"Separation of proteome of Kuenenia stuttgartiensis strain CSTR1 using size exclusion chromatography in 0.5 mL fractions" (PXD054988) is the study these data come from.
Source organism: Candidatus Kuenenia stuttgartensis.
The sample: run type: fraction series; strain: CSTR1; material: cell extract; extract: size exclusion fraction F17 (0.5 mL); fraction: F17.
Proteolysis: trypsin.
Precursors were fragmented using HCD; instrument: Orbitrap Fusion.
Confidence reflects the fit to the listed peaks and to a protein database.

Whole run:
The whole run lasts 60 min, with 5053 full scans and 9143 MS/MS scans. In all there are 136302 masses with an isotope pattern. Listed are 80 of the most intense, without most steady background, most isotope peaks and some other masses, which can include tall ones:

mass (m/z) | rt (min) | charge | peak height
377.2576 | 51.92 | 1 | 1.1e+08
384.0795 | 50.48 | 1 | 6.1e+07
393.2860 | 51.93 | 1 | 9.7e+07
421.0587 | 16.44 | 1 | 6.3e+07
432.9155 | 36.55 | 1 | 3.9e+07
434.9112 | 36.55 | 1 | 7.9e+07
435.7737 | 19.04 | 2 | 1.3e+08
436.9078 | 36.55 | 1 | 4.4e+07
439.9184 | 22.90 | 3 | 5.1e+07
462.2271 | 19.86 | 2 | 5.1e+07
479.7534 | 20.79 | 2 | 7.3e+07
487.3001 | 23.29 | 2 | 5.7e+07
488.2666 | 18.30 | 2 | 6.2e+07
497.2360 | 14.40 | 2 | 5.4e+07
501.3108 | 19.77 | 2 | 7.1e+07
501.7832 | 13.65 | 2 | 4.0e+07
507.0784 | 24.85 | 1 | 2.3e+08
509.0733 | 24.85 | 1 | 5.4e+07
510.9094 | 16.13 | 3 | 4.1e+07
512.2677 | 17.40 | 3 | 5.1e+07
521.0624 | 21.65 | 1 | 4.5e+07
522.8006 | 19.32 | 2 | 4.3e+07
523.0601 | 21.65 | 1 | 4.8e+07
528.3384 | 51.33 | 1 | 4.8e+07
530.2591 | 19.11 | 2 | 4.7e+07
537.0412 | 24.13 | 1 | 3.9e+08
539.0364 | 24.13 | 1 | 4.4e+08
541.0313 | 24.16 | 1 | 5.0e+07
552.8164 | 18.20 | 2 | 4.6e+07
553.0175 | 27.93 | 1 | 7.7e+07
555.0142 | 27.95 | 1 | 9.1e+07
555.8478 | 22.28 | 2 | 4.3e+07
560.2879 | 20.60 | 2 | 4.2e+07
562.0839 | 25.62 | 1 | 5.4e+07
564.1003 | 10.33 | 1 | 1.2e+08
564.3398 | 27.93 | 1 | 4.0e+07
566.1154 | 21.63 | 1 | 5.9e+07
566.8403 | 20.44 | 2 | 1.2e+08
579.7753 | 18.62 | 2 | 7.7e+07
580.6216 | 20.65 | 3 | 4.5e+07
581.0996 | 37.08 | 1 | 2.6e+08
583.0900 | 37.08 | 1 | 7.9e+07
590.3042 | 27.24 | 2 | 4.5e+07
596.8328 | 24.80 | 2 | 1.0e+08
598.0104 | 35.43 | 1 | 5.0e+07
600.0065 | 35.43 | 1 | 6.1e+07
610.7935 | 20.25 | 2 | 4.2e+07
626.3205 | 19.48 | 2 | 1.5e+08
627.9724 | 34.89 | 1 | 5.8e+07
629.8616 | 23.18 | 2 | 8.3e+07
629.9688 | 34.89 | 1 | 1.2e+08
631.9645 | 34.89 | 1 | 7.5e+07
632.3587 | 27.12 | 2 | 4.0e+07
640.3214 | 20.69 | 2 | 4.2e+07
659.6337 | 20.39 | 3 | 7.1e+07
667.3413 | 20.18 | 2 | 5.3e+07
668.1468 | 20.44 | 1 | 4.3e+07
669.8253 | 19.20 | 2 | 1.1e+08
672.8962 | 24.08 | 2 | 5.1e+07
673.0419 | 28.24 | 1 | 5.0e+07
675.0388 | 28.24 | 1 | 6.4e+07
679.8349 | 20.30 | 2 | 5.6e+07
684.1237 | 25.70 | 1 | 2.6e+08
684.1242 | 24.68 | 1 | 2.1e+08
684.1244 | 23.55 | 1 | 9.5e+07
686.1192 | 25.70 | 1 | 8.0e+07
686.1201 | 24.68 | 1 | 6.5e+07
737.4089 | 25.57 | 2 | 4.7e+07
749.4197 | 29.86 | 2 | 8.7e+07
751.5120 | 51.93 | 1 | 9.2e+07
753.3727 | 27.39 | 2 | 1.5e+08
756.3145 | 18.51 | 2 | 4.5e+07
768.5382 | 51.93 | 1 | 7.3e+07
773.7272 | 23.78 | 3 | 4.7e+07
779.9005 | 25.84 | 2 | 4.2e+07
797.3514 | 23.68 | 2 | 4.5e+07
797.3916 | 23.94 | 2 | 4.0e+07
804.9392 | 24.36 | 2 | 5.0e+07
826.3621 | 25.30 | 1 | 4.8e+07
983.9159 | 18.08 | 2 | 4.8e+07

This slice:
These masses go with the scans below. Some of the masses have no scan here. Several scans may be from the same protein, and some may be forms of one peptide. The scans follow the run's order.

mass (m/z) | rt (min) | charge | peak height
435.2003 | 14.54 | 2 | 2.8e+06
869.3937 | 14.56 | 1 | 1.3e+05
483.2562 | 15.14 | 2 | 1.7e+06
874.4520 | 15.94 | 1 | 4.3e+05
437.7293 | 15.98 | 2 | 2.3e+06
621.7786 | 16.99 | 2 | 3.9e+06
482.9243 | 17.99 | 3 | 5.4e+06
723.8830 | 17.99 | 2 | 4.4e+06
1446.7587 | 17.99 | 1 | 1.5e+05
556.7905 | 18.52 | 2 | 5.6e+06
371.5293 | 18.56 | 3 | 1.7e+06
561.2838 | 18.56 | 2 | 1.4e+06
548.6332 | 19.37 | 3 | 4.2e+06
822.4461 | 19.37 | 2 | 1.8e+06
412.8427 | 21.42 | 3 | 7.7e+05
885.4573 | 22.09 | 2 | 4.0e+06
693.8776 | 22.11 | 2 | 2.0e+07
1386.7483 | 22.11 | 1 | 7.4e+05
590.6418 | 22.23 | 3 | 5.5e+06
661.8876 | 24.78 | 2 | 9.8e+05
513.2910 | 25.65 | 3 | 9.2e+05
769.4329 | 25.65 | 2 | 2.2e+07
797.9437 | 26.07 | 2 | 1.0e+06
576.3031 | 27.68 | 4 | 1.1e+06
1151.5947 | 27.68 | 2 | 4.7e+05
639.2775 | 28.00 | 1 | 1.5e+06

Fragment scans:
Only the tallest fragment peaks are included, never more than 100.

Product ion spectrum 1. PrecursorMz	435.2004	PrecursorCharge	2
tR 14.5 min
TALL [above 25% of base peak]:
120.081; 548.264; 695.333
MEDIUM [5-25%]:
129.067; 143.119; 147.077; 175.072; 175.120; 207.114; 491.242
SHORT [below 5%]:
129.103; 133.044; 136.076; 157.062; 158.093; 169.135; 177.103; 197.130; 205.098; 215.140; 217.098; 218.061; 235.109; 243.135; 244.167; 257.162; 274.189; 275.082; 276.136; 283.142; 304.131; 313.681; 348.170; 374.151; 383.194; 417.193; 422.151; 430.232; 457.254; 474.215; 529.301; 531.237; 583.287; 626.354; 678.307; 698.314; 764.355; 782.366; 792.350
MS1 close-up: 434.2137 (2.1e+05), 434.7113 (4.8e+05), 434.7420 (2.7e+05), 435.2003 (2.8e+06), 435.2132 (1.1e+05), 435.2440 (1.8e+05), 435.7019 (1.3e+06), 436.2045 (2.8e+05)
Peak assignments: [(175.120, "y1 +R"), (274.189, "y2 +V"), (491.242, "y4 +GC[Carbamidomethyl]"), (548.264, "y5 +G"), (695.333, "y6 +F"), (348.170, "y6++"), (782.366, "y7 +S"), (175.072, "b2 +SS"), (158.093, "y1-NH3"), (257.162, "y2-NH3"), (417.193, "y3-NH3"), (474.215, "y4-NH3"), (531.237, "y5-NH3"), (678.307, "y6-NH3"), (764.355, "y7-H2O"), (157.062, "b2-H2O"), (304.131, "b3-H2O"), (147.077, "a2"), (177.103, "int FG-CO"), (205.098, "int FG"), (207.114, "int SF-CO"), (217.098, "int SF-H2O"), (218.061, "int GC[Carbamidomethyl]"), (235.109, "int SF"), (275.082, "int GGC[Carbamidomethyl]"), (374.151, "int GGC[Carbamidomethyl]V"), (422.151, "int FGGC[Carbamidomethyl]"), (120.081, "immonium F"), (133.044, "immonium C(cam)")]
Match: SSFGGC[Carbamidomethyl]VR (confident, 99%)

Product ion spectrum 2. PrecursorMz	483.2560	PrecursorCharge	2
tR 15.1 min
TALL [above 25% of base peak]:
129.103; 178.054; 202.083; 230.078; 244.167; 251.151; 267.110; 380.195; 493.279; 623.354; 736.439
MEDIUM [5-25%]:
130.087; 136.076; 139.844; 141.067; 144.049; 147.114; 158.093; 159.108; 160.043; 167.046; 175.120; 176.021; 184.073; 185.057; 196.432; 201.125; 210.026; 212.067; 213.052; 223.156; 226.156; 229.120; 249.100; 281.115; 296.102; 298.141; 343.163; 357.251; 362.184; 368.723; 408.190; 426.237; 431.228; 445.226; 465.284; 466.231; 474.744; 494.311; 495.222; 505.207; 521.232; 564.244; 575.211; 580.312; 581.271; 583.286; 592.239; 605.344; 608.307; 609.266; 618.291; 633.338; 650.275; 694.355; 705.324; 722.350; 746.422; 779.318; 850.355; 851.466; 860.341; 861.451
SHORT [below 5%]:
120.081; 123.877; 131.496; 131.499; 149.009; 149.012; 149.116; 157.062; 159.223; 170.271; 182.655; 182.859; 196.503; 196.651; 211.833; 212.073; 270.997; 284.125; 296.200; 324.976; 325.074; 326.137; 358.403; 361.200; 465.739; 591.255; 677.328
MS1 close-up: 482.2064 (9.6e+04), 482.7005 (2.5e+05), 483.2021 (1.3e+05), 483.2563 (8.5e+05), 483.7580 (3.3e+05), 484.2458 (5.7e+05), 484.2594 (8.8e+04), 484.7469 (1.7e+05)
Peak assignments: [(147.114, "y1 +K"), (244.167, "y2 +P"), (357.251, "y3 +L"), (494.311, "y4 +H"), (623.354, "y5 +E"), (736.439, "y6 +I"), (368.723, "y6++"), (851.466, "y7 +D"), (426.237, "y7++"), (230.078, "b2 +ND"), (343.163, "b3 +I"), (609.266, "b5 +EH"), (722.350, "b6 +L"), (129.103, "y1-H2O"), (130.087, "y1-NH3"), (226.156, "y2-H2O"), (605.344, "y5-H2O"), (212.067, "b2-H2O"), (213.052, "b2-NH3"), (326.137, "b3-NH3"), (591.255, "b5-H2O"), (592.239, "b5-NH3"), (705.324, "b6-NH3"), (202.083, "a2"), (581.271, "a5"), (694.355, "a6"), (474.744, "parent-NH3++"), (362.184, "int IEH-H2O"), (380.195, "int IEH"), (493.279, "int IEHL"), (495.222, "int DIEH")]
Match: NDIEHLPK (confident, 99%)

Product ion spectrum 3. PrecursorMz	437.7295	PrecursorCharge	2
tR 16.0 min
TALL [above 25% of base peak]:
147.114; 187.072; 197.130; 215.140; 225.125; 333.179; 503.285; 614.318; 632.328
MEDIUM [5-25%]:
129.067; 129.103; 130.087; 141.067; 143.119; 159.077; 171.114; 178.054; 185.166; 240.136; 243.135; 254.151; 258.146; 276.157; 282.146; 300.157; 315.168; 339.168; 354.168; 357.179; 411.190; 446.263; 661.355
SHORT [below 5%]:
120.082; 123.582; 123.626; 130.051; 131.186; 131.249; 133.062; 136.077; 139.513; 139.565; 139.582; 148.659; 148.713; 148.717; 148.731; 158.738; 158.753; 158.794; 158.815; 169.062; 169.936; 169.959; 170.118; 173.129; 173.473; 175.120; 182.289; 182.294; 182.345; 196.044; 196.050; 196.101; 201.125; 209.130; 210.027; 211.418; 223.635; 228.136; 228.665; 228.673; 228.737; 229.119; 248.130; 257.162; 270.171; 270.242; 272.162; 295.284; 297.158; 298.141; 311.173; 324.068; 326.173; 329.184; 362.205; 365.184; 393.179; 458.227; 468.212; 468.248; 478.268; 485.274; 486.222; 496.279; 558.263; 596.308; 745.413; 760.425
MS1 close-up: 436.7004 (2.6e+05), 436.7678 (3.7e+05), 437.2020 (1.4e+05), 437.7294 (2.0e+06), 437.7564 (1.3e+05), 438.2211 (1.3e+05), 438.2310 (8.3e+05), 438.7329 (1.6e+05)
Peak assignments: [(147.114, "y1 +K"), (276.157, "y2 +E"), (333.179, "y3 +G"), (446.263, "y4 +I"), (223.635, "y4++"), (503.285, "y5 +G"), (632.328, "y6 +E"), (745.413, "y7 +L"), (243.135, "b2 +EL"), (129.103, "y1-H2O"), (130.087, "y1-NH3"), (258.146, "y2-H2O"), (315.168, "y3-H2O"), (485.274, "y5-H2O"), (614.318, "y6-H2O"), (225.125, "b2-H2O"), (354.168, "b3-H2O"), (411.190, "b4-H2O"), (215.140, "a2"), (143.119, "int GI-CO"), (159.077, "int EG-CO"), (169.062, "int EG-H2O"), (171.114, "int GI"), (187.072, "int EG"), (228.136, "int GIG"), (282.146, "int LEG-H2O"), (300.157, "int LEG"), (357.179, "int EGIG")]
Match: ELEGIGEK (confident, 99%)

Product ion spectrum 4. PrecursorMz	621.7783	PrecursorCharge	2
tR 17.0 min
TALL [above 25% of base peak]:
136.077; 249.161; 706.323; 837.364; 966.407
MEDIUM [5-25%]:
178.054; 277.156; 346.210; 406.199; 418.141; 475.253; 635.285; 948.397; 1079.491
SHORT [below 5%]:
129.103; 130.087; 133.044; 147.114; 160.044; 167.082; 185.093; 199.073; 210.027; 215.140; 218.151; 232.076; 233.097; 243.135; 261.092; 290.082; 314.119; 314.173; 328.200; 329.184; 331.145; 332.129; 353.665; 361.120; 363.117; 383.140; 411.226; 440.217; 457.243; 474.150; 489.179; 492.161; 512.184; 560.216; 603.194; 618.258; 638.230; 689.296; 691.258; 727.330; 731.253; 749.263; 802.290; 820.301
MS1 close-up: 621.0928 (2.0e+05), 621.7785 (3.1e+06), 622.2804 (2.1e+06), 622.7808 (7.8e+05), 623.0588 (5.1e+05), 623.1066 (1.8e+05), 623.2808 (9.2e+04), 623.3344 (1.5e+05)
Peak assignments: [(147.114, "y1 +K"), (218.151, "y2 +A"), (346.210, "y3 +Q"), (475.253, "y4 +E"), (635.285, "y5 +C[Carbamidomethyl]"), (706.323, "y6 +A"), (353.665, "y6++"), (837.364, "y7 +M"), (966.407, "y8 +E"), (1079.491, "y9 +I"), (277.156, "b2 +YI"), (406.199, "b3 +E"), (129.103, "y1-H2O"), (130.087, "y1-NH3"), (328.200, "y3-H2O"), (329.184, "y3-NH3"), (457.243, "y4-H2O"), (618.258, "y5-NH3"), (689.296, "y6-NH3"), (948.397, "y8-H2O"), (249.161, "a2"), (215.140, "int IE-CO"), (232.076, "int AC[Carbamidomethyl]"), (233.097, "int EM-CO"), (243.135, "int IE"), (261.092, "int EM"), (290.082, "int C[Carbamidomethyl]E"), (314.119, "int EMA-H2O"), (332.129, "int EMA"), (361.120, "int AC[Carbamidomethyl]E"), (363.117, "int MAC[Carbamidomethyl]"), (418.141, "int C[Carbamidomethyl]EQ"), (489.179, "int AC[Carbamidomethyl]EQ"), (492.161, "int EMAC[Carbamidomethyl]"), (133.044, "immonium C(cam)"), (136.077, "immonium Y")]
Match: YIEMAC[Carbamidomethyl]EQAK (confident, 99%)

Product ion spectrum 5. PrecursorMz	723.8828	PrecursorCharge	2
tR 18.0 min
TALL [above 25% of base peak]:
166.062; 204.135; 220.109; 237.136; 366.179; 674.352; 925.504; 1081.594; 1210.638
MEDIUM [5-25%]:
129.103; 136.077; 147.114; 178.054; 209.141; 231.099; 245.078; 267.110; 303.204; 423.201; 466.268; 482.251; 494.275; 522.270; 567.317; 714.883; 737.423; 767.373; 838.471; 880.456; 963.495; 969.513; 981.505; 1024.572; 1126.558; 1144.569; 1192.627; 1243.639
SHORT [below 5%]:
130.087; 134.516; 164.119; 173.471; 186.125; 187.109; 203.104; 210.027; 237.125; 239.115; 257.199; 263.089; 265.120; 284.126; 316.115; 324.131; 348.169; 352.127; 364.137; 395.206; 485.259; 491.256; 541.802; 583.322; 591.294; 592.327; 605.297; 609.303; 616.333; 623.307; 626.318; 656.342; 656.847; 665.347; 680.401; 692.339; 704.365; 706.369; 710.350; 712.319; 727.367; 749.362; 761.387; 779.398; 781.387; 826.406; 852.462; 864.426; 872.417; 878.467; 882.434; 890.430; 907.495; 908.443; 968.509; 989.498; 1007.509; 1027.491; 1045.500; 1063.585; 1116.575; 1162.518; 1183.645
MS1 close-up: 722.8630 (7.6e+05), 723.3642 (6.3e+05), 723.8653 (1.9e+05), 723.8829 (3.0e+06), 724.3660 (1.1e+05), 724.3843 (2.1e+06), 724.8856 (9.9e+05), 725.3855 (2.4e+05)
Peak assignments: [(147.114, "y1 +K"), (204.135, "y2 +G"), (303.204, "y3 +V"), (466.268, "y4 +Y"), (567.317, "y5 +T"), (680.401, "y6 +I"), (737.423, "y7 +G"), (838.471, "y8 +T"), (925.504, "y9 +S"), (1024.572, "y10 +V"), (1081.594, "y11 +G"), (1210.638, "y12 +E"), (674.352, "y13++ +H"), (237.136, "b2 +VH"), (366.179, "b3 +E"), (423.201, "b4 +G"), (522.270, "b5 +V"), (609.303, "b6 +S"), (710.350, "b7 +T"), (767.373, "b8 +G"), (880.456, "b9 +I"), (981.505, "b10 +T"), (491.256, "b10++"), (1144.569, "b11 +Y"), (1243.639, "b12 +V"), (129.103, "y1-H2O"), (130.087, "y1-NH3"), (186.125, "y2-H2O"), (187.109, "y2-NH3"), (907.495, "y9-H2O"), (1063.585, "y11-H2O"), (1192.627, "y12-H2O"), (665.347, "y13-H2O++"), (348.169, "b3-H2O"), (591.294, "b6-H2O"), (692.339, "b7-H2O"), (749.362, "b8-H2O"), (963.495, "b10-H2O"), (482.251, "b10-H2O++"), (1126.558, "b11-H2O"), (209.141, "a2"), (395.206, "a4"), (494.275, "a5"), (852.462, "a9"), (1116.575, "a11"), (714.883, "parent-H2O++"), (237.125, "int TY-CO"), (239.115, "int HE-CO"), (265.120, "int TY"), (267.110, "int HE"), (324.131, "int HEG"), (136.077, "immonium Y")]
Match: VHEGVSTGITYVGK (confident, 99%)

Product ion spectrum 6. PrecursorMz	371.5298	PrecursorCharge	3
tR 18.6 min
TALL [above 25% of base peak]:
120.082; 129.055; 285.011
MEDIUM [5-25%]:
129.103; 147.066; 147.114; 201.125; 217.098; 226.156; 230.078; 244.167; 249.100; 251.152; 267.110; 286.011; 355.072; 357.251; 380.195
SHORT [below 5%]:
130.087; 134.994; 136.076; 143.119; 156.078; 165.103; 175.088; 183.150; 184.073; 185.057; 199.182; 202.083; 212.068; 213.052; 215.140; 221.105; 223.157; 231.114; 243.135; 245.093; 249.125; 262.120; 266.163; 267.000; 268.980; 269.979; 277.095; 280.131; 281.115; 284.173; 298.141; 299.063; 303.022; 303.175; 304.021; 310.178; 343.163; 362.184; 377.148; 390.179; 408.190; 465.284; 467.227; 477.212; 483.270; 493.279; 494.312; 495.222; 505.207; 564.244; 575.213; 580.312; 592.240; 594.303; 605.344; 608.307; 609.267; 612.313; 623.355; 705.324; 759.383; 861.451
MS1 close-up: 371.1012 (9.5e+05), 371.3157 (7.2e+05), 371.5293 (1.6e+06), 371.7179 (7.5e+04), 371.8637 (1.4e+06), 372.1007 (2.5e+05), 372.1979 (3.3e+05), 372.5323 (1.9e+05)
Compared with scan 2, this peptide measures about 147.07 Da heavier. Shared peaks include scan 2's y1, y2, y3, y4 and y5. Shifted by that mass: scan 2's b2 to 377.148 (b3 here).
Peak assignments: [(147.114, "y1 +K"), (244.167, "y2 +P"), (357.251, "y3 +L"), (494.312, "y4 +H"), (623.355, "y5 +E"), (262.120, "b2 +FN"), (377.148, "b3 +D"), (129.103, "y1-H2O"), (130.087, "y1-NH3"), (226.156, "y2-H2O"), (605.344, "y5-H2O"), (303.175, "y5-H2O++"), (245.093, "b2-NH3"), (343.163, "int NDI"), (362.184, "int IEH-H2O"), (380.195, "int IEH"), (493.279, "int IEHL"), (495.222, "int DIEH"), (120.082, "immonium F")]
Match: FNDIEHLPK (confident, 98%)

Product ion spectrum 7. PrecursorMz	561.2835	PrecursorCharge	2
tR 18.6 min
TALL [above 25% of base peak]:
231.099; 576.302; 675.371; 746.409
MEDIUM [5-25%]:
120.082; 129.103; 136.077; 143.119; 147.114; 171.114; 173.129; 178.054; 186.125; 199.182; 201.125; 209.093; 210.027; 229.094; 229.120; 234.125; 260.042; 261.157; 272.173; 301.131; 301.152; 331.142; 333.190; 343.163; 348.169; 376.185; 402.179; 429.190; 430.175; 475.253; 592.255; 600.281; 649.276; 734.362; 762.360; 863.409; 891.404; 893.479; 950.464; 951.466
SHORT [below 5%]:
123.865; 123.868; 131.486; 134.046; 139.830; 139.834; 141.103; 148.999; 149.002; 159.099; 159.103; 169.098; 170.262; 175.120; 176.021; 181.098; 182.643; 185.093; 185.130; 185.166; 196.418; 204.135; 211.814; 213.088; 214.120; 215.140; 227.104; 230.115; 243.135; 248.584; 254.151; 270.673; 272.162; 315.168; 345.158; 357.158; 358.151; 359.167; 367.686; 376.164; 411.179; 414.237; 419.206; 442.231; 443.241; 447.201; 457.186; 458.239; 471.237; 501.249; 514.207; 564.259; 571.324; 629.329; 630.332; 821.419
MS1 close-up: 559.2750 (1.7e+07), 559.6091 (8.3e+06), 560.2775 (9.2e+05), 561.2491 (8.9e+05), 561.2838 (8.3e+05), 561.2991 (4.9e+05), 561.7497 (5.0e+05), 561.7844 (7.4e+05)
Peak assignments: [(147.114, "y1 +K"), (204.135, "y2 +G"), (261.157, "y3 +G"), (376.185, "y4 +D"), (475.253, "y5 +V"), (576.302, "y6 +T"), (675.371, "y7 +V"), (746.409, "y8 +A"), (893.479, "y9 +F"), (229.094, "b3 +GGN"), (376.164, "b4 +F"), (447.201, "b5 +A"), (129.103, "y1-H2O"), (186.125, "y2-H2O"), (358.151, "b4-H2O"), (429.190, "b5-H2O"), (430.175, "b5-NH3"), (348.169, "a4"), (419.206, "a5"), (254.151, "int AVT-H2O"), (272.162, "int AVT"), (120.082, "immonium F")]
Match: GGNFAVTVDGGK (confident, 99%)

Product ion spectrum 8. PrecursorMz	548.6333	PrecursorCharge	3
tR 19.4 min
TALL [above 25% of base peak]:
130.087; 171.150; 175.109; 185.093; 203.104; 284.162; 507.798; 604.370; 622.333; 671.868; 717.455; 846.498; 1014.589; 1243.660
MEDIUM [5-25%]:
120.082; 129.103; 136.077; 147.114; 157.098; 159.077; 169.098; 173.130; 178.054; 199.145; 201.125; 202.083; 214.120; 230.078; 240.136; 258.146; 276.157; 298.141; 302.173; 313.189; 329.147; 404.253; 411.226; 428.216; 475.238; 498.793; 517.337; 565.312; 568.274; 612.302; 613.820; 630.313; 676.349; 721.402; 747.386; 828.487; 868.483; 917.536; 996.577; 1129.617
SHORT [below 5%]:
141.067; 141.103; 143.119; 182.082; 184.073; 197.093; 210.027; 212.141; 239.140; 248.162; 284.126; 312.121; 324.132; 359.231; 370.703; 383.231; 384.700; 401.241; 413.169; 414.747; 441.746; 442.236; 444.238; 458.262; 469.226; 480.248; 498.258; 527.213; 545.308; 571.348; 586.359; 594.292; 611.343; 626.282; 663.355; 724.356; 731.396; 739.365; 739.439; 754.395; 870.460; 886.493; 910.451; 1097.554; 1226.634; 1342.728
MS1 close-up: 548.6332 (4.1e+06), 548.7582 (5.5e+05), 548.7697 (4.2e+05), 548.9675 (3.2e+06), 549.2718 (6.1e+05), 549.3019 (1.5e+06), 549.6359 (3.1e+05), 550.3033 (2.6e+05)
Peak assignments: [(147.114, "y1 +K"), (276.157, "y2 +E"), (404.253, "y3 +K"), (517.337, "y4 +L"), (604.370, "y5 +S"), (717.455, "y6 +I"), (359.231, "y6++"), (846.498, "y7 +E"), (917.536, "y8 +A"), (1014.589, "y9 +P"), (507.798, "y9++"), (1129.617, "y10 +D"), (565.312, "y10++"), (1243.660, "y11 +N"), (622.333, "y11++"), (1342.728, "y12 +V"), (671.868, "y12++"), (721.402, "y13++ +V"), (203.104, "b2 +TT"), (302.173, "b3 +V"), (401.241, "b4 +V"), (630.313, "b6 +ND"), (129.103, "y1-H2O"), (130.087, "y1-NH3"), (258.146, "y2-H2O"), (586.359, "y5-H2O"), (828.487, "y7-H2O"), (414.747, "y7-H2O++"), (996.577, "y9-H2O"), (498.793, "y9-H2O++"), (1226.634, "y11-NH3"), (613.820, "y11-NH3++"), (663.355, "y12-NH3++"), (185.093, "b2-H2O"), (284.162, "b3-H2O"), (383.231, "b4-H2O"), (498.258, "b5-NH3"), (612.302, "b6-H2O"), (175.109, "a2"), (141.103, "int PA-CO"), (169.098, "int PA"), (171.150, "int VV-CO"), (173.130, "int TV-CO"), (199.145, "int VV"), (201.125, "int TV"), (202.083, "int ND-CO"), (214.120, "int VN"), (230.078, "int ND"), (284.126, "int DPA"), (298.141, "int PAE"), (313.189, "int VVN"), (329.147, "int VND"), (411.226, "int PAEI"), (413.169, "int DPAE"), (428.216, "int VVND"), (458.262, "int SLKE"), (611.343, "int PAEISL")]
Match: TTVVNDPAEISLKEK (confident, 99%)

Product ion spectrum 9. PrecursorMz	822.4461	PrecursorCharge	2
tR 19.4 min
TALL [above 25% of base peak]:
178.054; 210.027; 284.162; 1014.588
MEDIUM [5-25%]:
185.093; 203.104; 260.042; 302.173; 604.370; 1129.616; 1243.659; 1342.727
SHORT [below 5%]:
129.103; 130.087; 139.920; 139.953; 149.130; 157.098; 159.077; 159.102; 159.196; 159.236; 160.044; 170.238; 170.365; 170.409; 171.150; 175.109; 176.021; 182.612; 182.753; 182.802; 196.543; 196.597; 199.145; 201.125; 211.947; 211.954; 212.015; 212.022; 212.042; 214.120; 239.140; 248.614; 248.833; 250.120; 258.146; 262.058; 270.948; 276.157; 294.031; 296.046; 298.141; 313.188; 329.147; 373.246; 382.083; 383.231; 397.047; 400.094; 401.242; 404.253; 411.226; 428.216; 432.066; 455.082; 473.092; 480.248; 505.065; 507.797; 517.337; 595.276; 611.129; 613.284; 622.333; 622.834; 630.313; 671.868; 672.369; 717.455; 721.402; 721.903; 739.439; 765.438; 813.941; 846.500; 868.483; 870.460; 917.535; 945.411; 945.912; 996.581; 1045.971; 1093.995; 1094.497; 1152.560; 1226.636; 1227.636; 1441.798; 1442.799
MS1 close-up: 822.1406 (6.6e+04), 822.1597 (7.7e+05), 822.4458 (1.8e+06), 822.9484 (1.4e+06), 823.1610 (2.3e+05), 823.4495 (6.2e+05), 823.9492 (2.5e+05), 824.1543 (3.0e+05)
The same neutral mass as scan 8, at another charge and at about the same time. Recurring here: that scan's y9, y9++, y10, y11, y11++, y12, y12++ and y13++.
Peak assignments: [(276.157, "y2 +EK"), (404.253, "y3 +K"), (517.337, "y4 +L"), (604.370, "y5 +S"), (717.455, "y6 +I"), (846.500, "y7 +E"), (917.535, "y8 +A"), (1014.588, "y9 +P"), (507.797, "y9++"), (1129.616, "y10 +D"), (1243.659, "y11 +N"), (622.333, "y11++"), (1342.727, "y12 +V"), (671.868, "y12++"), (1441.798, "y13 +V"), (721.402, "y13++"), (203.104, "b2 +TT"), (302.173, "b3 +V"), (401.242, "b4 +V"), (630.313, "b6 +ND"), (129.103, "y1-H2O"), (130.087, "y1-NH3"), (258.146, "y2-H2O"), (996.581, "y9-H2O"), (1226.636, "y11-NH3"), (185.093, "b2-H2O"), (284.162, "b3-H2O"), (383.231, "b4-H2O"), (613.284, "b6-NH3"), (175.109, "a2"), (373.246, "a4"), (813.941, "parent-NH3++"), (171.150, "int VV-CO"), (199.145, "int VV"), (201.125, "int TV"), (214.120, "int VN"), (298.141, "int PAE"), (313.188, "int VVN"), (329.147, "int VND"), (411.226, "int PAEI"), (428.216, "int VVND"), (622.834, "y11++ isotope"), (672.369, "y12++ isotope"), (721.903, "y13++ isotope"), (1227.636, "y11-NH3 isotope"), (1442.799, "y13 isotope")]
Match: TTVVNDPAEISLKEK (confident, 99%)

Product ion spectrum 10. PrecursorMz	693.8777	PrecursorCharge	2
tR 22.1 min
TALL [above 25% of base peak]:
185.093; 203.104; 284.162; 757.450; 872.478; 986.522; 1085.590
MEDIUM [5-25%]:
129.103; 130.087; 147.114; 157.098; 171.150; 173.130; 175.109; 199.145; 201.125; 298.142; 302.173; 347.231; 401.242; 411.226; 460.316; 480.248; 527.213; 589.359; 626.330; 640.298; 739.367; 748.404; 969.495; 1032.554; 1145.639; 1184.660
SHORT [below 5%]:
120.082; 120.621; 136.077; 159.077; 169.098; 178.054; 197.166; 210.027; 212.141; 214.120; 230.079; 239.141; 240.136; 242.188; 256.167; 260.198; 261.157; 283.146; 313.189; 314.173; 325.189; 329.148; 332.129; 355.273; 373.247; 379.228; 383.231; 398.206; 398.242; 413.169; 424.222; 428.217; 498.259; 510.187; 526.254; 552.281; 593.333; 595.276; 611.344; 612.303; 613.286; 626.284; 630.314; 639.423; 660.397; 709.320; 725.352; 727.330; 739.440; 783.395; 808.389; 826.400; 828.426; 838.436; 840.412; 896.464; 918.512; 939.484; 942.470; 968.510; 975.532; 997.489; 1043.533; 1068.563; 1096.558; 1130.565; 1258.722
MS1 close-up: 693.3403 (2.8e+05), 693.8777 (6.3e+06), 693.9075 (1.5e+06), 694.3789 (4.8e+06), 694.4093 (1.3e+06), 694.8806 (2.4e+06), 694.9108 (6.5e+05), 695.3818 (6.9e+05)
Against scan 9, the neutral mass is about 257.14 Da lighter. The peaks in common include that scan's b2, b3, b4 and b6. Shifted by that mass: that scan's y3 to 147.114 (y1 here), y4 to 260.198 (y2 here), y5 to 347.231 (y3 here), y6 to 460.316 (y4 here), y7 to 589.359 (y5 here).
Peak assignments: [(147.114, "y1 +K"), (260.198, "y2 +L"), (347.231, "y3 +S"), (460.316, "y4 +I"), (589.359, "y5 +E"), (660.397, "y6 +A"), (757.450, "y7 +P"), (379.228, "y7++"), (872.478, "y8 +D"), (986.522, "y9 +N"), (1085.590, "y10 +V"), (1184.660, "y11 +V"), (203.104, "b2 +TT"), (302.173, "b3 +V"), (401.242, "b4 +V"), (630.314, "b6 +ND"), (129.103, "y1-H2O"), (130.087, "y1-NH3"), (242.188, "y2-H2O"), (739.440, "y7-H2O"), (968.510, "y9-H2O"), (969.495, "y9-NH3"), (1068.563, "y10-NH3"), (185.093, "b2-H2O"), (284.162, "b3-H2O"), (383.231, "b4-H2O"), (498.259, "b5-NH3"), (612.303, "b6-H2O"), (613.286, "b6-NH3"), (175.109, "a2"), (373.247, "a4"), (169.098, "int PA"), (171.150, "int VV-CO"), (173.130, "int TV-CO"), (199.145, "int VV"), (201.125, "int TV"), (214.120, "int VN"), (230.079, "int ND"), (298.142, "int PAE"), (313.189, "int VVN"), (314.173, "int AEI"), (329.148, "int VND"), (411.226, "int PAEI"), (413.169, "int DPAE"), (428.217, "int VVND"), (611.344, "int PAEISL")]
Match: TTVVNDPAEISLK (confident, 99%)

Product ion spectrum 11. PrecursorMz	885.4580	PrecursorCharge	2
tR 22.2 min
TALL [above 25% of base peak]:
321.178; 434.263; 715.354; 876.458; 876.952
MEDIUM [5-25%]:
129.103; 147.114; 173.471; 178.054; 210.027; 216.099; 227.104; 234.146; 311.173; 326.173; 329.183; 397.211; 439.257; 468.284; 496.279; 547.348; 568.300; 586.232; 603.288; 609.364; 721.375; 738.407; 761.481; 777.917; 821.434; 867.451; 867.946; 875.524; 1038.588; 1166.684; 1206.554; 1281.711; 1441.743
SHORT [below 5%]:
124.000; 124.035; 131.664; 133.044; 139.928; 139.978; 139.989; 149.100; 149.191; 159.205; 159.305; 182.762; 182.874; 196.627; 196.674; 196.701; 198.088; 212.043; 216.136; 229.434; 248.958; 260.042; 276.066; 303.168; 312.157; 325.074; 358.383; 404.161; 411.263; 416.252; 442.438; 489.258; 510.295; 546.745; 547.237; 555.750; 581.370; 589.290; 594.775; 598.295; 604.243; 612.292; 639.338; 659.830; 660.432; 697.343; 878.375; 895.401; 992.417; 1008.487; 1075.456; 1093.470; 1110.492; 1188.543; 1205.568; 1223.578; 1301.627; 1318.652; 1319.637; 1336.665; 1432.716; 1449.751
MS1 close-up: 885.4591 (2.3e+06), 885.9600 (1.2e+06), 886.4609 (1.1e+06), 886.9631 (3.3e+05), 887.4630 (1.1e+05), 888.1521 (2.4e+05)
Peak assignments: [(147.114, "y1 +K"), (234.146, "y2 +S"), (321.178, "y3 +S"), (434.263, "y4 +L"), (547.348, "y5 +I"), (660.432, "y6 +I"), (761.481, "y7 +T"), (875.524, "y8 +N"), (1038.588, "y9 +Y"), (1166.684, "y10 +K"), (1281.711, "y11 +D"), (1441.743, "y12 +C[Carbamidomethyl]"), (721.375, "y12++"), (777.917, "y13++ +L"), (821.434, "y14++ +S"), (216.099, "b2 +QS"), (329.183, "b3 +L"), (604.243, "b5 +C[Carbamidomethyl]D"), (895.401, "b7 +KY"), (1110.492, "b9 +NT"), (555.750, "b9++"), (1223.578, "b10 +I"), (612.292, "b10++"), (1336.665, "b11 +I"), (1449.751, "b12 +L"), (129.103, "y1-H2O"), (216.136, "y2-H2O"), (303.168, "y3-H2O"), (416.252, "y4-H2O"), (198.088, "b2-H2O"), (311.173, "b3-H2O"), (312.157, "b3-NH3"), (586.232, "b5-H2O"), (878.375, "b7-NH3"), (992.417, "b8-NH3"), (1093.470, "b9-NH3"), (546.745, "b9-H2O++"), (547.237, "b9-NH3++"), (1205.568, "b10-H2O"), (1206.554, "b10-NH3"), (603.288, "b10-H2O++"), (1318.652, "b11-H2O"), (1319.637, "b11-NH3"), (659.830, "b11-H2O++"), (1432.716, "b12-NH3"), (876.458, "parent-H2O++"), (876.952, "parent-NH3++"), (276.066, "int C[Carbamidomethyl]D"), (404.161, "int C[Carbamidomethyl]DK"), (133.044, "immonium C(cam)")]
Match: QSLC[Carbamidomethyl]DKYNTIILSSK (confident, 99%)

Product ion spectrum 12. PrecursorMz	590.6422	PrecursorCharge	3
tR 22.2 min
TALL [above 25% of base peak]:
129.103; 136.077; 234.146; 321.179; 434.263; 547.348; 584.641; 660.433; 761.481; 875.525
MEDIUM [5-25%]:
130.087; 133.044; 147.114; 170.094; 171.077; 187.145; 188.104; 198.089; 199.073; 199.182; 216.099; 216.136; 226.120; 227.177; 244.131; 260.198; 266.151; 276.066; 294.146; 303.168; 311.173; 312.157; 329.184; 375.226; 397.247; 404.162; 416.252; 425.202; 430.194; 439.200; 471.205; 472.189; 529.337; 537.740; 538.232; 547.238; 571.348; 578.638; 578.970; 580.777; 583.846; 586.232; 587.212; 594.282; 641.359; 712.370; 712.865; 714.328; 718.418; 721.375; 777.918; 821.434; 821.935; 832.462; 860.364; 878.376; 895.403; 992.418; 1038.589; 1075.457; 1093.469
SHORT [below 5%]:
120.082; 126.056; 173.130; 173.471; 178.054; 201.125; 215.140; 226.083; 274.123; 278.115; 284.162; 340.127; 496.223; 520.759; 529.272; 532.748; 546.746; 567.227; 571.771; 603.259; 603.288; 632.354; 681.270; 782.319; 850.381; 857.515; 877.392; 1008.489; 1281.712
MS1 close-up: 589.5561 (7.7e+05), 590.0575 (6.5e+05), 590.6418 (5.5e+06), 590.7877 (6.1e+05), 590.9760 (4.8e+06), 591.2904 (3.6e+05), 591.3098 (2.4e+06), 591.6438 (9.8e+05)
Same neutral mass as scan 11, at another charge and at about the same time. Shared peaks include scan 11's y6, y7, y8, y9, y11, y12++, y13++ and y14++.
Peak assignments: [(147.114, "y1 +K"), (234.146, "y2 +S"), (321.179, "y3 +S"), (434.263, "y4 +L"), (547.348, "y5 +I"), (660.433, "y6 +I"), (761.481, "y7 +T"), (875.525, "y8 +N"), (1038.589, "y9 +Y"), (583.846, "y10++ +K"), (1281.712, "y11 +D"), (641.359, "y11++"), (721.375, "y12++ +C[Carbamidomethyl]"), (777.918, "y13++ +L"), (821.434, "y14++ +S"), (216.099, "b2 +QS"), (329.184, "b3 +L"), (895.403, "b7"), (129.103, "y1-H2O"), (130.087, "y1-NH3"), (216.136, "y2-H2O"), (303.168, "y3-H2O"), (416.252, "y4-H2O"), (529.337, "y5-H2O"), (857.515, "y8-H2O"), (632.354, "y11-H2O++"), (712.370, "y12-H2O++"), (712.865, "y12-NH3++"), (198.089, "b2-H2O"), (199.073, "b2-NH3"), (311.173, "b3-H2O"), (312.157, "b3-NH3"), (471.205, "b4-H2O"), (472.189, "b4-NH3"), (586.232, "b5-H2O"), (587.212, "b5-NH3"), (714.328, "b6-H2O"), (877.392, "b7-H2O"), (878.376, "b7-NH3"), (439.200, "b7-H2O++"), (992.418, "b8-NH3"), (496.223, "b8-H2O++"), (1093.469, "b9-NH3"), (546.746, "b9-H2O++"), (547.238, "b9-NH3++"), (603.288, "b10-H2O++"), (188.104, "a2"), (584.641, "parent-H2O+++"), (173.130, "int SL-CO"), (187.145, "int TI-CO"), (199.182, "int II-CO"), (201.125, "int SL"), (215.140, "int TI"), (227.177, "int II"), (244.131, "int DK"), (274.123, "int LC[Carbamidomethyl]"), (276.066, "int C[Carbamidomethyl]D"), (278.115, "int YN"), (404.162, "int C[Carbamidomethyl]DK"), (567.227, "int C[Carbamidomethyl]DKY"), (133.044, "immonium C(cam)"), (136.077, "immonium Y"), (821.935, "y14++ isotope")]
Match: QSLC[Carbamidomethyl]DKYNTIILSSK (confident, 99%)

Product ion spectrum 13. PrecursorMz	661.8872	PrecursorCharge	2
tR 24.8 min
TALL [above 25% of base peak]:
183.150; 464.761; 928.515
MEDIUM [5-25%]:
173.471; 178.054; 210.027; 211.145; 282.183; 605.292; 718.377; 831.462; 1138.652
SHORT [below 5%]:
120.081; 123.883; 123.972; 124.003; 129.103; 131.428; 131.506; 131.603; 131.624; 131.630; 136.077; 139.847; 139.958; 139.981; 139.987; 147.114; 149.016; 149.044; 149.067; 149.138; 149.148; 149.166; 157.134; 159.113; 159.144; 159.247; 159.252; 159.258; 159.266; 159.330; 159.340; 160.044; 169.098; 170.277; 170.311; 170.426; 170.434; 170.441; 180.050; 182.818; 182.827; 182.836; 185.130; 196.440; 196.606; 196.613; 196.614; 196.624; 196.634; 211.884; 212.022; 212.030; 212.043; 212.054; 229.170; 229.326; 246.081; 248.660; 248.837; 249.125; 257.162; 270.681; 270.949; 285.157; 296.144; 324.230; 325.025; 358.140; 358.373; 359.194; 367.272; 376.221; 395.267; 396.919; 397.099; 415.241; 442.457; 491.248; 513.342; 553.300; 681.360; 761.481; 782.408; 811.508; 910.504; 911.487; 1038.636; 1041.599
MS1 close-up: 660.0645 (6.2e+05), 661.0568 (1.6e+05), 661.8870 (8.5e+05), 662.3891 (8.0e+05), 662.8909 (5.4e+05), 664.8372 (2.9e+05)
Peak assignments: [(147.114, "y1 +K"), (376.221, "y3 +QT"), (491.248, "y4 +D"), (605.292, "y5 +N"), (718.377, "y6 +I"), (831.462, "y7 +I"), (928.515, "y8 +P"), (464.761, "y8++"), (1041.599, "y9 +I"), (1138.652, "y10 +P"), (185.130, "b2 +LA"), (282.183, "b3 +P"), (395.267, "b4 +I"), (129.103, "y1-H2O"), (359.194, "y3-NH3"), (910.504, "y8-H2O"), (911.487, "y8-NH3"), (157.134, "a2"), (367.272, "a4"), (169.098, "int AP"), (183.150, "int PI-CO"), (211.145, "int PI"), (324.230, "int IPI"), (358.140, "int NDQ"), (553.300, "int PIIND"), (681.360, "int PIINDQ")]
Match: LAPIPIINDQTK (confident, 99%)

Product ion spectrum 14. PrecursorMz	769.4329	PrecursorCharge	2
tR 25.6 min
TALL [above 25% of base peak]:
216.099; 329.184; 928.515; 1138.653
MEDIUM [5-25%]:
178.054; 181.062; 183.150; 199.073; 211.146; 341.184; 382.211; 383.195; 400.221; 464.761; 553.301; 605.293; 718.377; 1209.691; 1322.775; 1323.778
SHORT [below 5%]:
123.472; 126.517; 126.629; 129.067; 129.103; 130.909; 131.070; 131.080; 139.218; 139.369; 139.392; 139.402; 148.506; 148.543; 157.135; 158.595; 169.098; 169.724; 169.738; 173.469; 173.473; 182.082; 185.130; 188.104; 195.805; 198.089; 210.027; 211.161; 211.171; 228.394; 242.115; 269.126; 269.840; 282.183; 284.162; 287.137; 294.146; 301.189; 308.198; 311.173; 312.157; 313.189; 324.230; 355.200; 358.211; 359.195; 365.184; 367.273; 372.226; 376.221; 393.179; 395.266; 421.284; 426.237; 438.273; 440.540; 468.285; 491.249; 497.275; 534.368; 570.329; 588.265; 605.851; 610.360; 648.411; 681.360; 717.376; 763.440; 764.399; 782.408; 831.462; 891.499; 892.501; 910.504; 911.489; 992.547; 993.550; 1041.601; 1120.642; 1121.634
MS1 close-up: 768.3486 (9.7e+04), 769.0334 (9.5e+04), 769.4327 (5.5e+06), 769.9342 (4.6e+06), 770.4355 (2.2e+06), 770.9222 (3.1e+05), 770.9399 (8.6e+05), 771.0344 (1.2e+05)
Compared with scan 13, the neutral mass is about 215.09 Da heavier. Shared peaks include scan 13's y4, y5, y6, y7, y8, y8++, y9 and y10. Shifted by that mass: that scan's b2 to 400.221 (b4 here), b3 to 497.275 (b5 here), b4 to 610.360 (b6 here).
Peak assignments: [(376.221, "y3 +QTK"), (491.249, "y4 +D"), (605.293, "y5 +N"), (718.377, "y6 +I"), (831.462, "y7 +I"), (928.515, "y8 +P"), (464.761, "y8++"), (1041.601, "y9 +I"), (1138.653, "y10 +P"), (1209.691, "y11 +A"), (1322.775, "y12 +L"), (216.099, "b2 +SQ"), (329.184, "b3 +L"), (400.221, "b4 +A"), (497.275, "b5 +P"), (610.360, "b6 +I"), (129.103, "y1-H2O"), (358.211, "y3-H2O"), (359.195, "y3-NH3"), (588.265, "y5-NH3"), (910.504, "y8-H2O"), (911.489, "y8-NH3"), (1120.642, "y10-H2O"), (1121.634, "y10-NH3"), (198.089, "b2-H2O"), (199.073, "b2-NH3"), (311.173, "b3-H2O"), (312.157, "b3-NH3"), (382.211, "b4-H2O"), (383.195, "b4-NH3"), (188.104, "a2"), (301.189, "a3"), (372.226, "a4"), (157.135, "int LA-CO"), (169.098, "int AP"), (183.150, "int PI-CO"), (185.130, "int LA"), (211.146, "int PI"), (282.183, "int LAP"), (308.198, "int PIP"), (313.189, "int QLA"), (324.230, "int IPI"), (395.266, "int LAPI"), (421.284, "int PIPI"), (438.273, "int PIIN"), (534.368, "int PIPII"), (553.301, "int PIIND"), (648.411, "int PIPIIN"), (681.360, "int PIINDQ"), (1323.778, "y12 isotope")]
Match: SQLAPIPIINDQTK (confident, 99%)

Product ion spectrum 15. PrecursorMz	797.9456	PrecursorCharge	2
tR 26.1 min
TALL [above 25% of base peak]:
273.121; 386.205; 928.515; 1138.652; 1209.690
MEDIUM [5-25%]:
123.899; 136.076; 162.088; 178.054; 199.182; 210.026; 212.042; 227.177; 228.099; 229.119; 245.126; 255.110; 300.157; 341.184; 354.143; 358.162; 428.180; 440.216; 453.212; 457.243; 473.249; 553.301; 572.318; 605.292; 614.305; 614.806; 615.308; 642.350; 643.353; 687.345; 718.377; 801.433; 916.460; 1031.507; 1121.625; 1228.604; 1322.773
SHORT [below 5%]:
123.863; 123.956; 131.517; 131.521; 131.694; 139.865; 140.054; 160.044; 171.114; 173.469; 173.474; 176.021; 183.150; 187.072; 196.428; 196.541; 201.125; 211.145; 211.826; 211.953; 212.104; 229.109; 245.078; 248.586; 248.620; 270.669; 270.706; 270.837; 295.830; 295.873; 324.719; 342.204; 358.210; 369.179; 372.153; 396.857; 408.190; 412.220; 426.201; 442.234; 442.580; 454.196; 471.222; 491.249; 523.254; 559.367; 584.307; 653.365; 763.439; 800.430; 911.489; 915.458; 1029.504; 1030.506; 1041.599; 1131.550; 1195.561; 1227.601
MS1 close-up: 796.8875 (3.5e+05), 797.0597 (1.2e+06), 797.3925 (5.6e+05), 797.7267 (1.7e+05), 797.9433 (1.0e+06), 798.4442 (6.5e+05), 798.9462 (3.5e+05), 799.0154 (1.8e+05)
Relative to scan 14, the neutral mass is about 57.03 Da heavier. The peaks in common include scan 14's y4, y5, y6, y8, y9, y10, y11 and y12. Moved by the same mass: scan 14's b2 to 273.121, b3 to 386.205, b4 to 457.243.
Peak assignments: [(491.249, "y4"), (605.292, "y5 +N"), (718.377, "y6 +I"), (928.515, "y8 +PI"), (1041.599, "y9 +I"), (1138.652, "y10 +P"), (1209.690, "y11 +A"), (1322.773, "y12 +L"), (273.121, "b2 +[Carbamidomethyl]-SQ"), (386.205, "b3 +L"), (457.243, "b4 +A"), (911.489, "y8-NH3"), (1121.625, "y10-NH3"), (255.110, "b2-H2O"), (369.179, "b3-NH3"), (440.216, "b4-NH3"), (245.126, "a2"), (358.210, "a3"), (183.150, "int PI-CO"), (199.182, "int II-CO"), (211.145, "int PI"), (227.177, "int II"), (471.222, "int INDQ"), (553.301, "int PIIND")]
Match: [Carbamidomethyl]-SQLAPIPIINDQTK (leaning, 70%); else none of these (doubtful, 30%)

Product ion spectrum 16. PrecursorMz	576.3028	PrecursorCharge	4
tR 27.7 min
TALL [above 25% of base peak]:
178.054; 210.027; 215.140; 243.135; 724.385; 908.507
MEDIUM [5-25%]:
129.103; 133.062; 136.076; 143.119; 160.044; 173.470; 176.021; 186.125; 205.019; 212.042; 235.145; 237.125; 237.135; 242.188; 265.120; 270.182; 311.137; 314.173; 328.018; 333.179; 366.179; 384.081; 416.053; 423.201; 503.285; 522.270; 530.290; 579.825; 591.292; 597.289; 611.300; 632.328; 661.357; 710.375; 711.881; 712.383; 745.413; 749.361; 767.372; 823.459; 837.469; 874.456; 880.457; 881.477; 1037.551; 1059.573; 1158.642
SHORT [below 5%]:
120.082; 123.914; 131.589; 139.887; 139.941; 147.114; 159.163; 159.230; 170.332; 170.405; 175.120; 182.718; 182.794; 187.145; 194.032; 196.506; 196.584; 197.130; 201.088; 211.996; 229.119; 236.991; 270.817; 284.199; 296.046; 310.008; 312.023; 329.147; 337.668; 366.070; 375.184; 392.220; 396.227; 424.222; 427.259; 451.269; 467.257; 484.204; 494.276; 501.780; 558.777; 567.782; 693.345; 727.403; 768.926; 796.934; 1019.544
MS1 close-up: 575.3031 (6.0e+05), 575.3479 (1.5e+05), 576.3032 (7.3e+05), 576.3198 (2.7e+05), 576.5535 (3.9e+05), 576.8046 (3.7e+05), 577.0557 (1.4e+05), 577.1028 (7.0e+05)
Against scan 5, the neutral mass is about 855.43 Da heavier. Shared peaks include scan 5's b2, b3, b4, b5, b8, b9 and y1. Shifted by that mass: that scan's y2 to 1059.573 (y10 here), y3 to 1158.642 (y11 here).
Peak assignments: [(147.114, "y1 +K"), (333.179, "y3 +GE"), (503.285, "y5 +GI"), (632.328, "y6 +E"), (745.413, "y7 +L"), (874.456, "y8 +E"), (501.780, "y9++ +K"), (1059.573, "y10 +G"), (530.290, "y10++"), (1158.642, "y11 +V"), (579.825, "y11++"), (661.357, "y12++ +Y"), (711.881, "y13++ +T"), (796.934, "y15++ +GI"), (237.135, "b2 +VH"), (366.179, "b3 +E"), (423.201, "b4 +G"), (522.270, "b5 +V"), (767.372, "b8 +STG"), (880.457, "b9 +I"), (129.103, "y1-H2O"), (727.403, "y7-H2O"), (591.292, "b6-H2O"), (749.361, "b8-H2O"), (375.184, "b8-H2O++"), (494.276, "a5"), (136.076, "immonium Y"), (712.383, "y13++ isotope")]
Match: VHEGVSTGITYVGKELEGIGEK (confident, 99%)
Probably mixed in: LEALIC[Carbamidomethyl]YIR (2+, m/z 575.82): y1 175.120, b2 243.135, b3 314.173, b4 427.259, y3 451.269, y4 611.300, y5 724.385, y6 837.469, y7 908.507, y8 1037.551

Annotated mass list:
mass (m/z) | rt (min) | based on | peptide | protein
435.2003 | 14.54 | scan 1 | SSFGGC[Carbamidomethyl]VR | TldD protein, part of proposed TldE/TldD proteolytic complex (Q1PX64)
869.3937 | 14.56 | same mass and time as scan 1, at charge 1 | SSFGGC[Carbamidomethyl]VR | TldD protein, part of proposed TldE/TldD proteolytic complex (Q1PX64)
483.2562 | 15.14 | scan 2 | NDIEHLPK | TldD protein, part of proposed TldE/TldD proteolytic complex (Q1PX64)
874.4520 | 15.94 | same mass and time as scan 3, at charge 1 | ELEGIGEK | TldD protein, part of proposed TldE/TldD proteolytic complex (Q1PX64)
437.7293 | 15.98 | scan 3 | ELEGIGEK | TldD protein, part of proposed TldE/TldD proteolytic complex (Q1PX64)
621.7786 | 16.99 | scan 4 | YIEMAC[Carbamidomethyl]EQAK | TldD protein, part of proposed TldE/TldD proteolytic complex (Q1PX64)
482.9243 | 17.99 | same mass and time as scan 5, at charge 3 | VHEGVSTGITYVGK | TldD protein, part of proposed TldE/TldD proteolytic complex (Q1PX64)
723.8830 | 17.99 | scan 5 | VHEGVSTGITYVGK | TldD protein, part of proposed TldE/TldD proteolytic complex (Q1PX64)
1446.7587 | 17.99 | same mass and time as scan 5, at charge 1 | VHEGVSTGITYVGK | TldD protein, part of proposed TldE/TldD proteolytic complex (Q1PX64)
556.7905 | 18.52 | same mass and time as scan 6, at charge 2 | FNDIEHLPK | TldD protein, part of proposed TldE/TldD proteolytic complex (Q1PX64)
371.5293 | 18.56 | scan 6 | FNDIEHLPK | TldD protein, part of proposed TldE/TldD proteolytic complex (Q1PX64)
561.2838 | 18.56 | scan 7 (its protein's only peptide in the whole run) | GGNFAVTVDGGK | Uncharacterized protein (Q1Q532) (rests on one peptide)
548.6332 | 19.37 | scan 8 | TTVVNDPAEISLKEK | TldD protein, part of proposed TldE/TldD proteolytic complex (Q1PX64)
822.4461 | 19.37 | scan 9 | TTVVNDPAEISLKEK | TldD protein, part of proposed TldE/TldD proteolytic complex (Q1PX64)
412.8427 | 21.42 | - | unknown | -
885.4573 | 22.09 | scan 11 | QSLC[Carbamidomethyl]DKYNTIILSSK | TldD protein, part of proposed TldE/TldD proteolytic complex (Q1PX64)
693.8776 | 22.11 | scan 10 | TTVVNDPAEISLK | TldD protein, part of proposed TldE/TldD proteolytic complex (Q1PX64)
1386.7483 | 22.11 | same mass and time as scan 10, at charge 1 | TTVVNDPAEISLK | TldD protein, part of proposed TldE/TldD proteolytic complex (Q1PX64)
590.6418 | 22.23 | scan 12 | QSLC[Carbamidomethyl]DKYNTIILSSK | TldD protein, part of proposed TldE/TldD proteolytic complex (Q1PX64)
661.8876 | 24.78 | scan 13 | LAPIPIINDQTK | TldD protein, part of proposed TldE/TldD proteolytic complex (Q1PX64)
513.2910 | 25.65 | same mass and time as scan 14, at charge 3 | SQLAPIPIINDQTK | TldD protein, part of proposed TldE/TldD proteolytic complex (Q1PX64)
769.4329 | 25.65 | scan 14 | SQLAPIPIINDQTK | TldD protein, part of proposed TldE/TldD proteolytic complex (Q1PX64)
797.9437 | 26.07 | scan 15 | [Carbamidomethyl]-SQLAPIPIINDQTK (uncertain) | TldD protein, part of proposed TldE/TldD proteolytic complex (Q1PX64), if the peptide is right
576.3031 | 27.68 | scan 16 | VHEGVSTGITYVGKELEGIGEK | TldD protein, part of proposed TldE/TldD proteolytic complex (Q1PX64)
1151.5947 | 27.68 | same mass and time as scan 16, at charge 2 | VHEGVSTGITYVGKELEGIGEK | TldD protein, part of proposed TldE/TldD proteolytic complex (Q1PX64)
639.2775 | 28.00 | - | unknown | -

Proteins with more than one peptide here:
- Scans 1, 2, 3, 4, 5, 6, 8, 9, 10, 11, 12, 13, 14 and 16: 12 peptides of TldD protein, part of proposed TldE/TldD proteolytic complex (KsCSTR_43030, Q1PX64, Kuenenia stuttgartiensis). These scans cover residues 21-50, 62-80 and 87-130 of its 453 residues. Scan 15 may belong here too.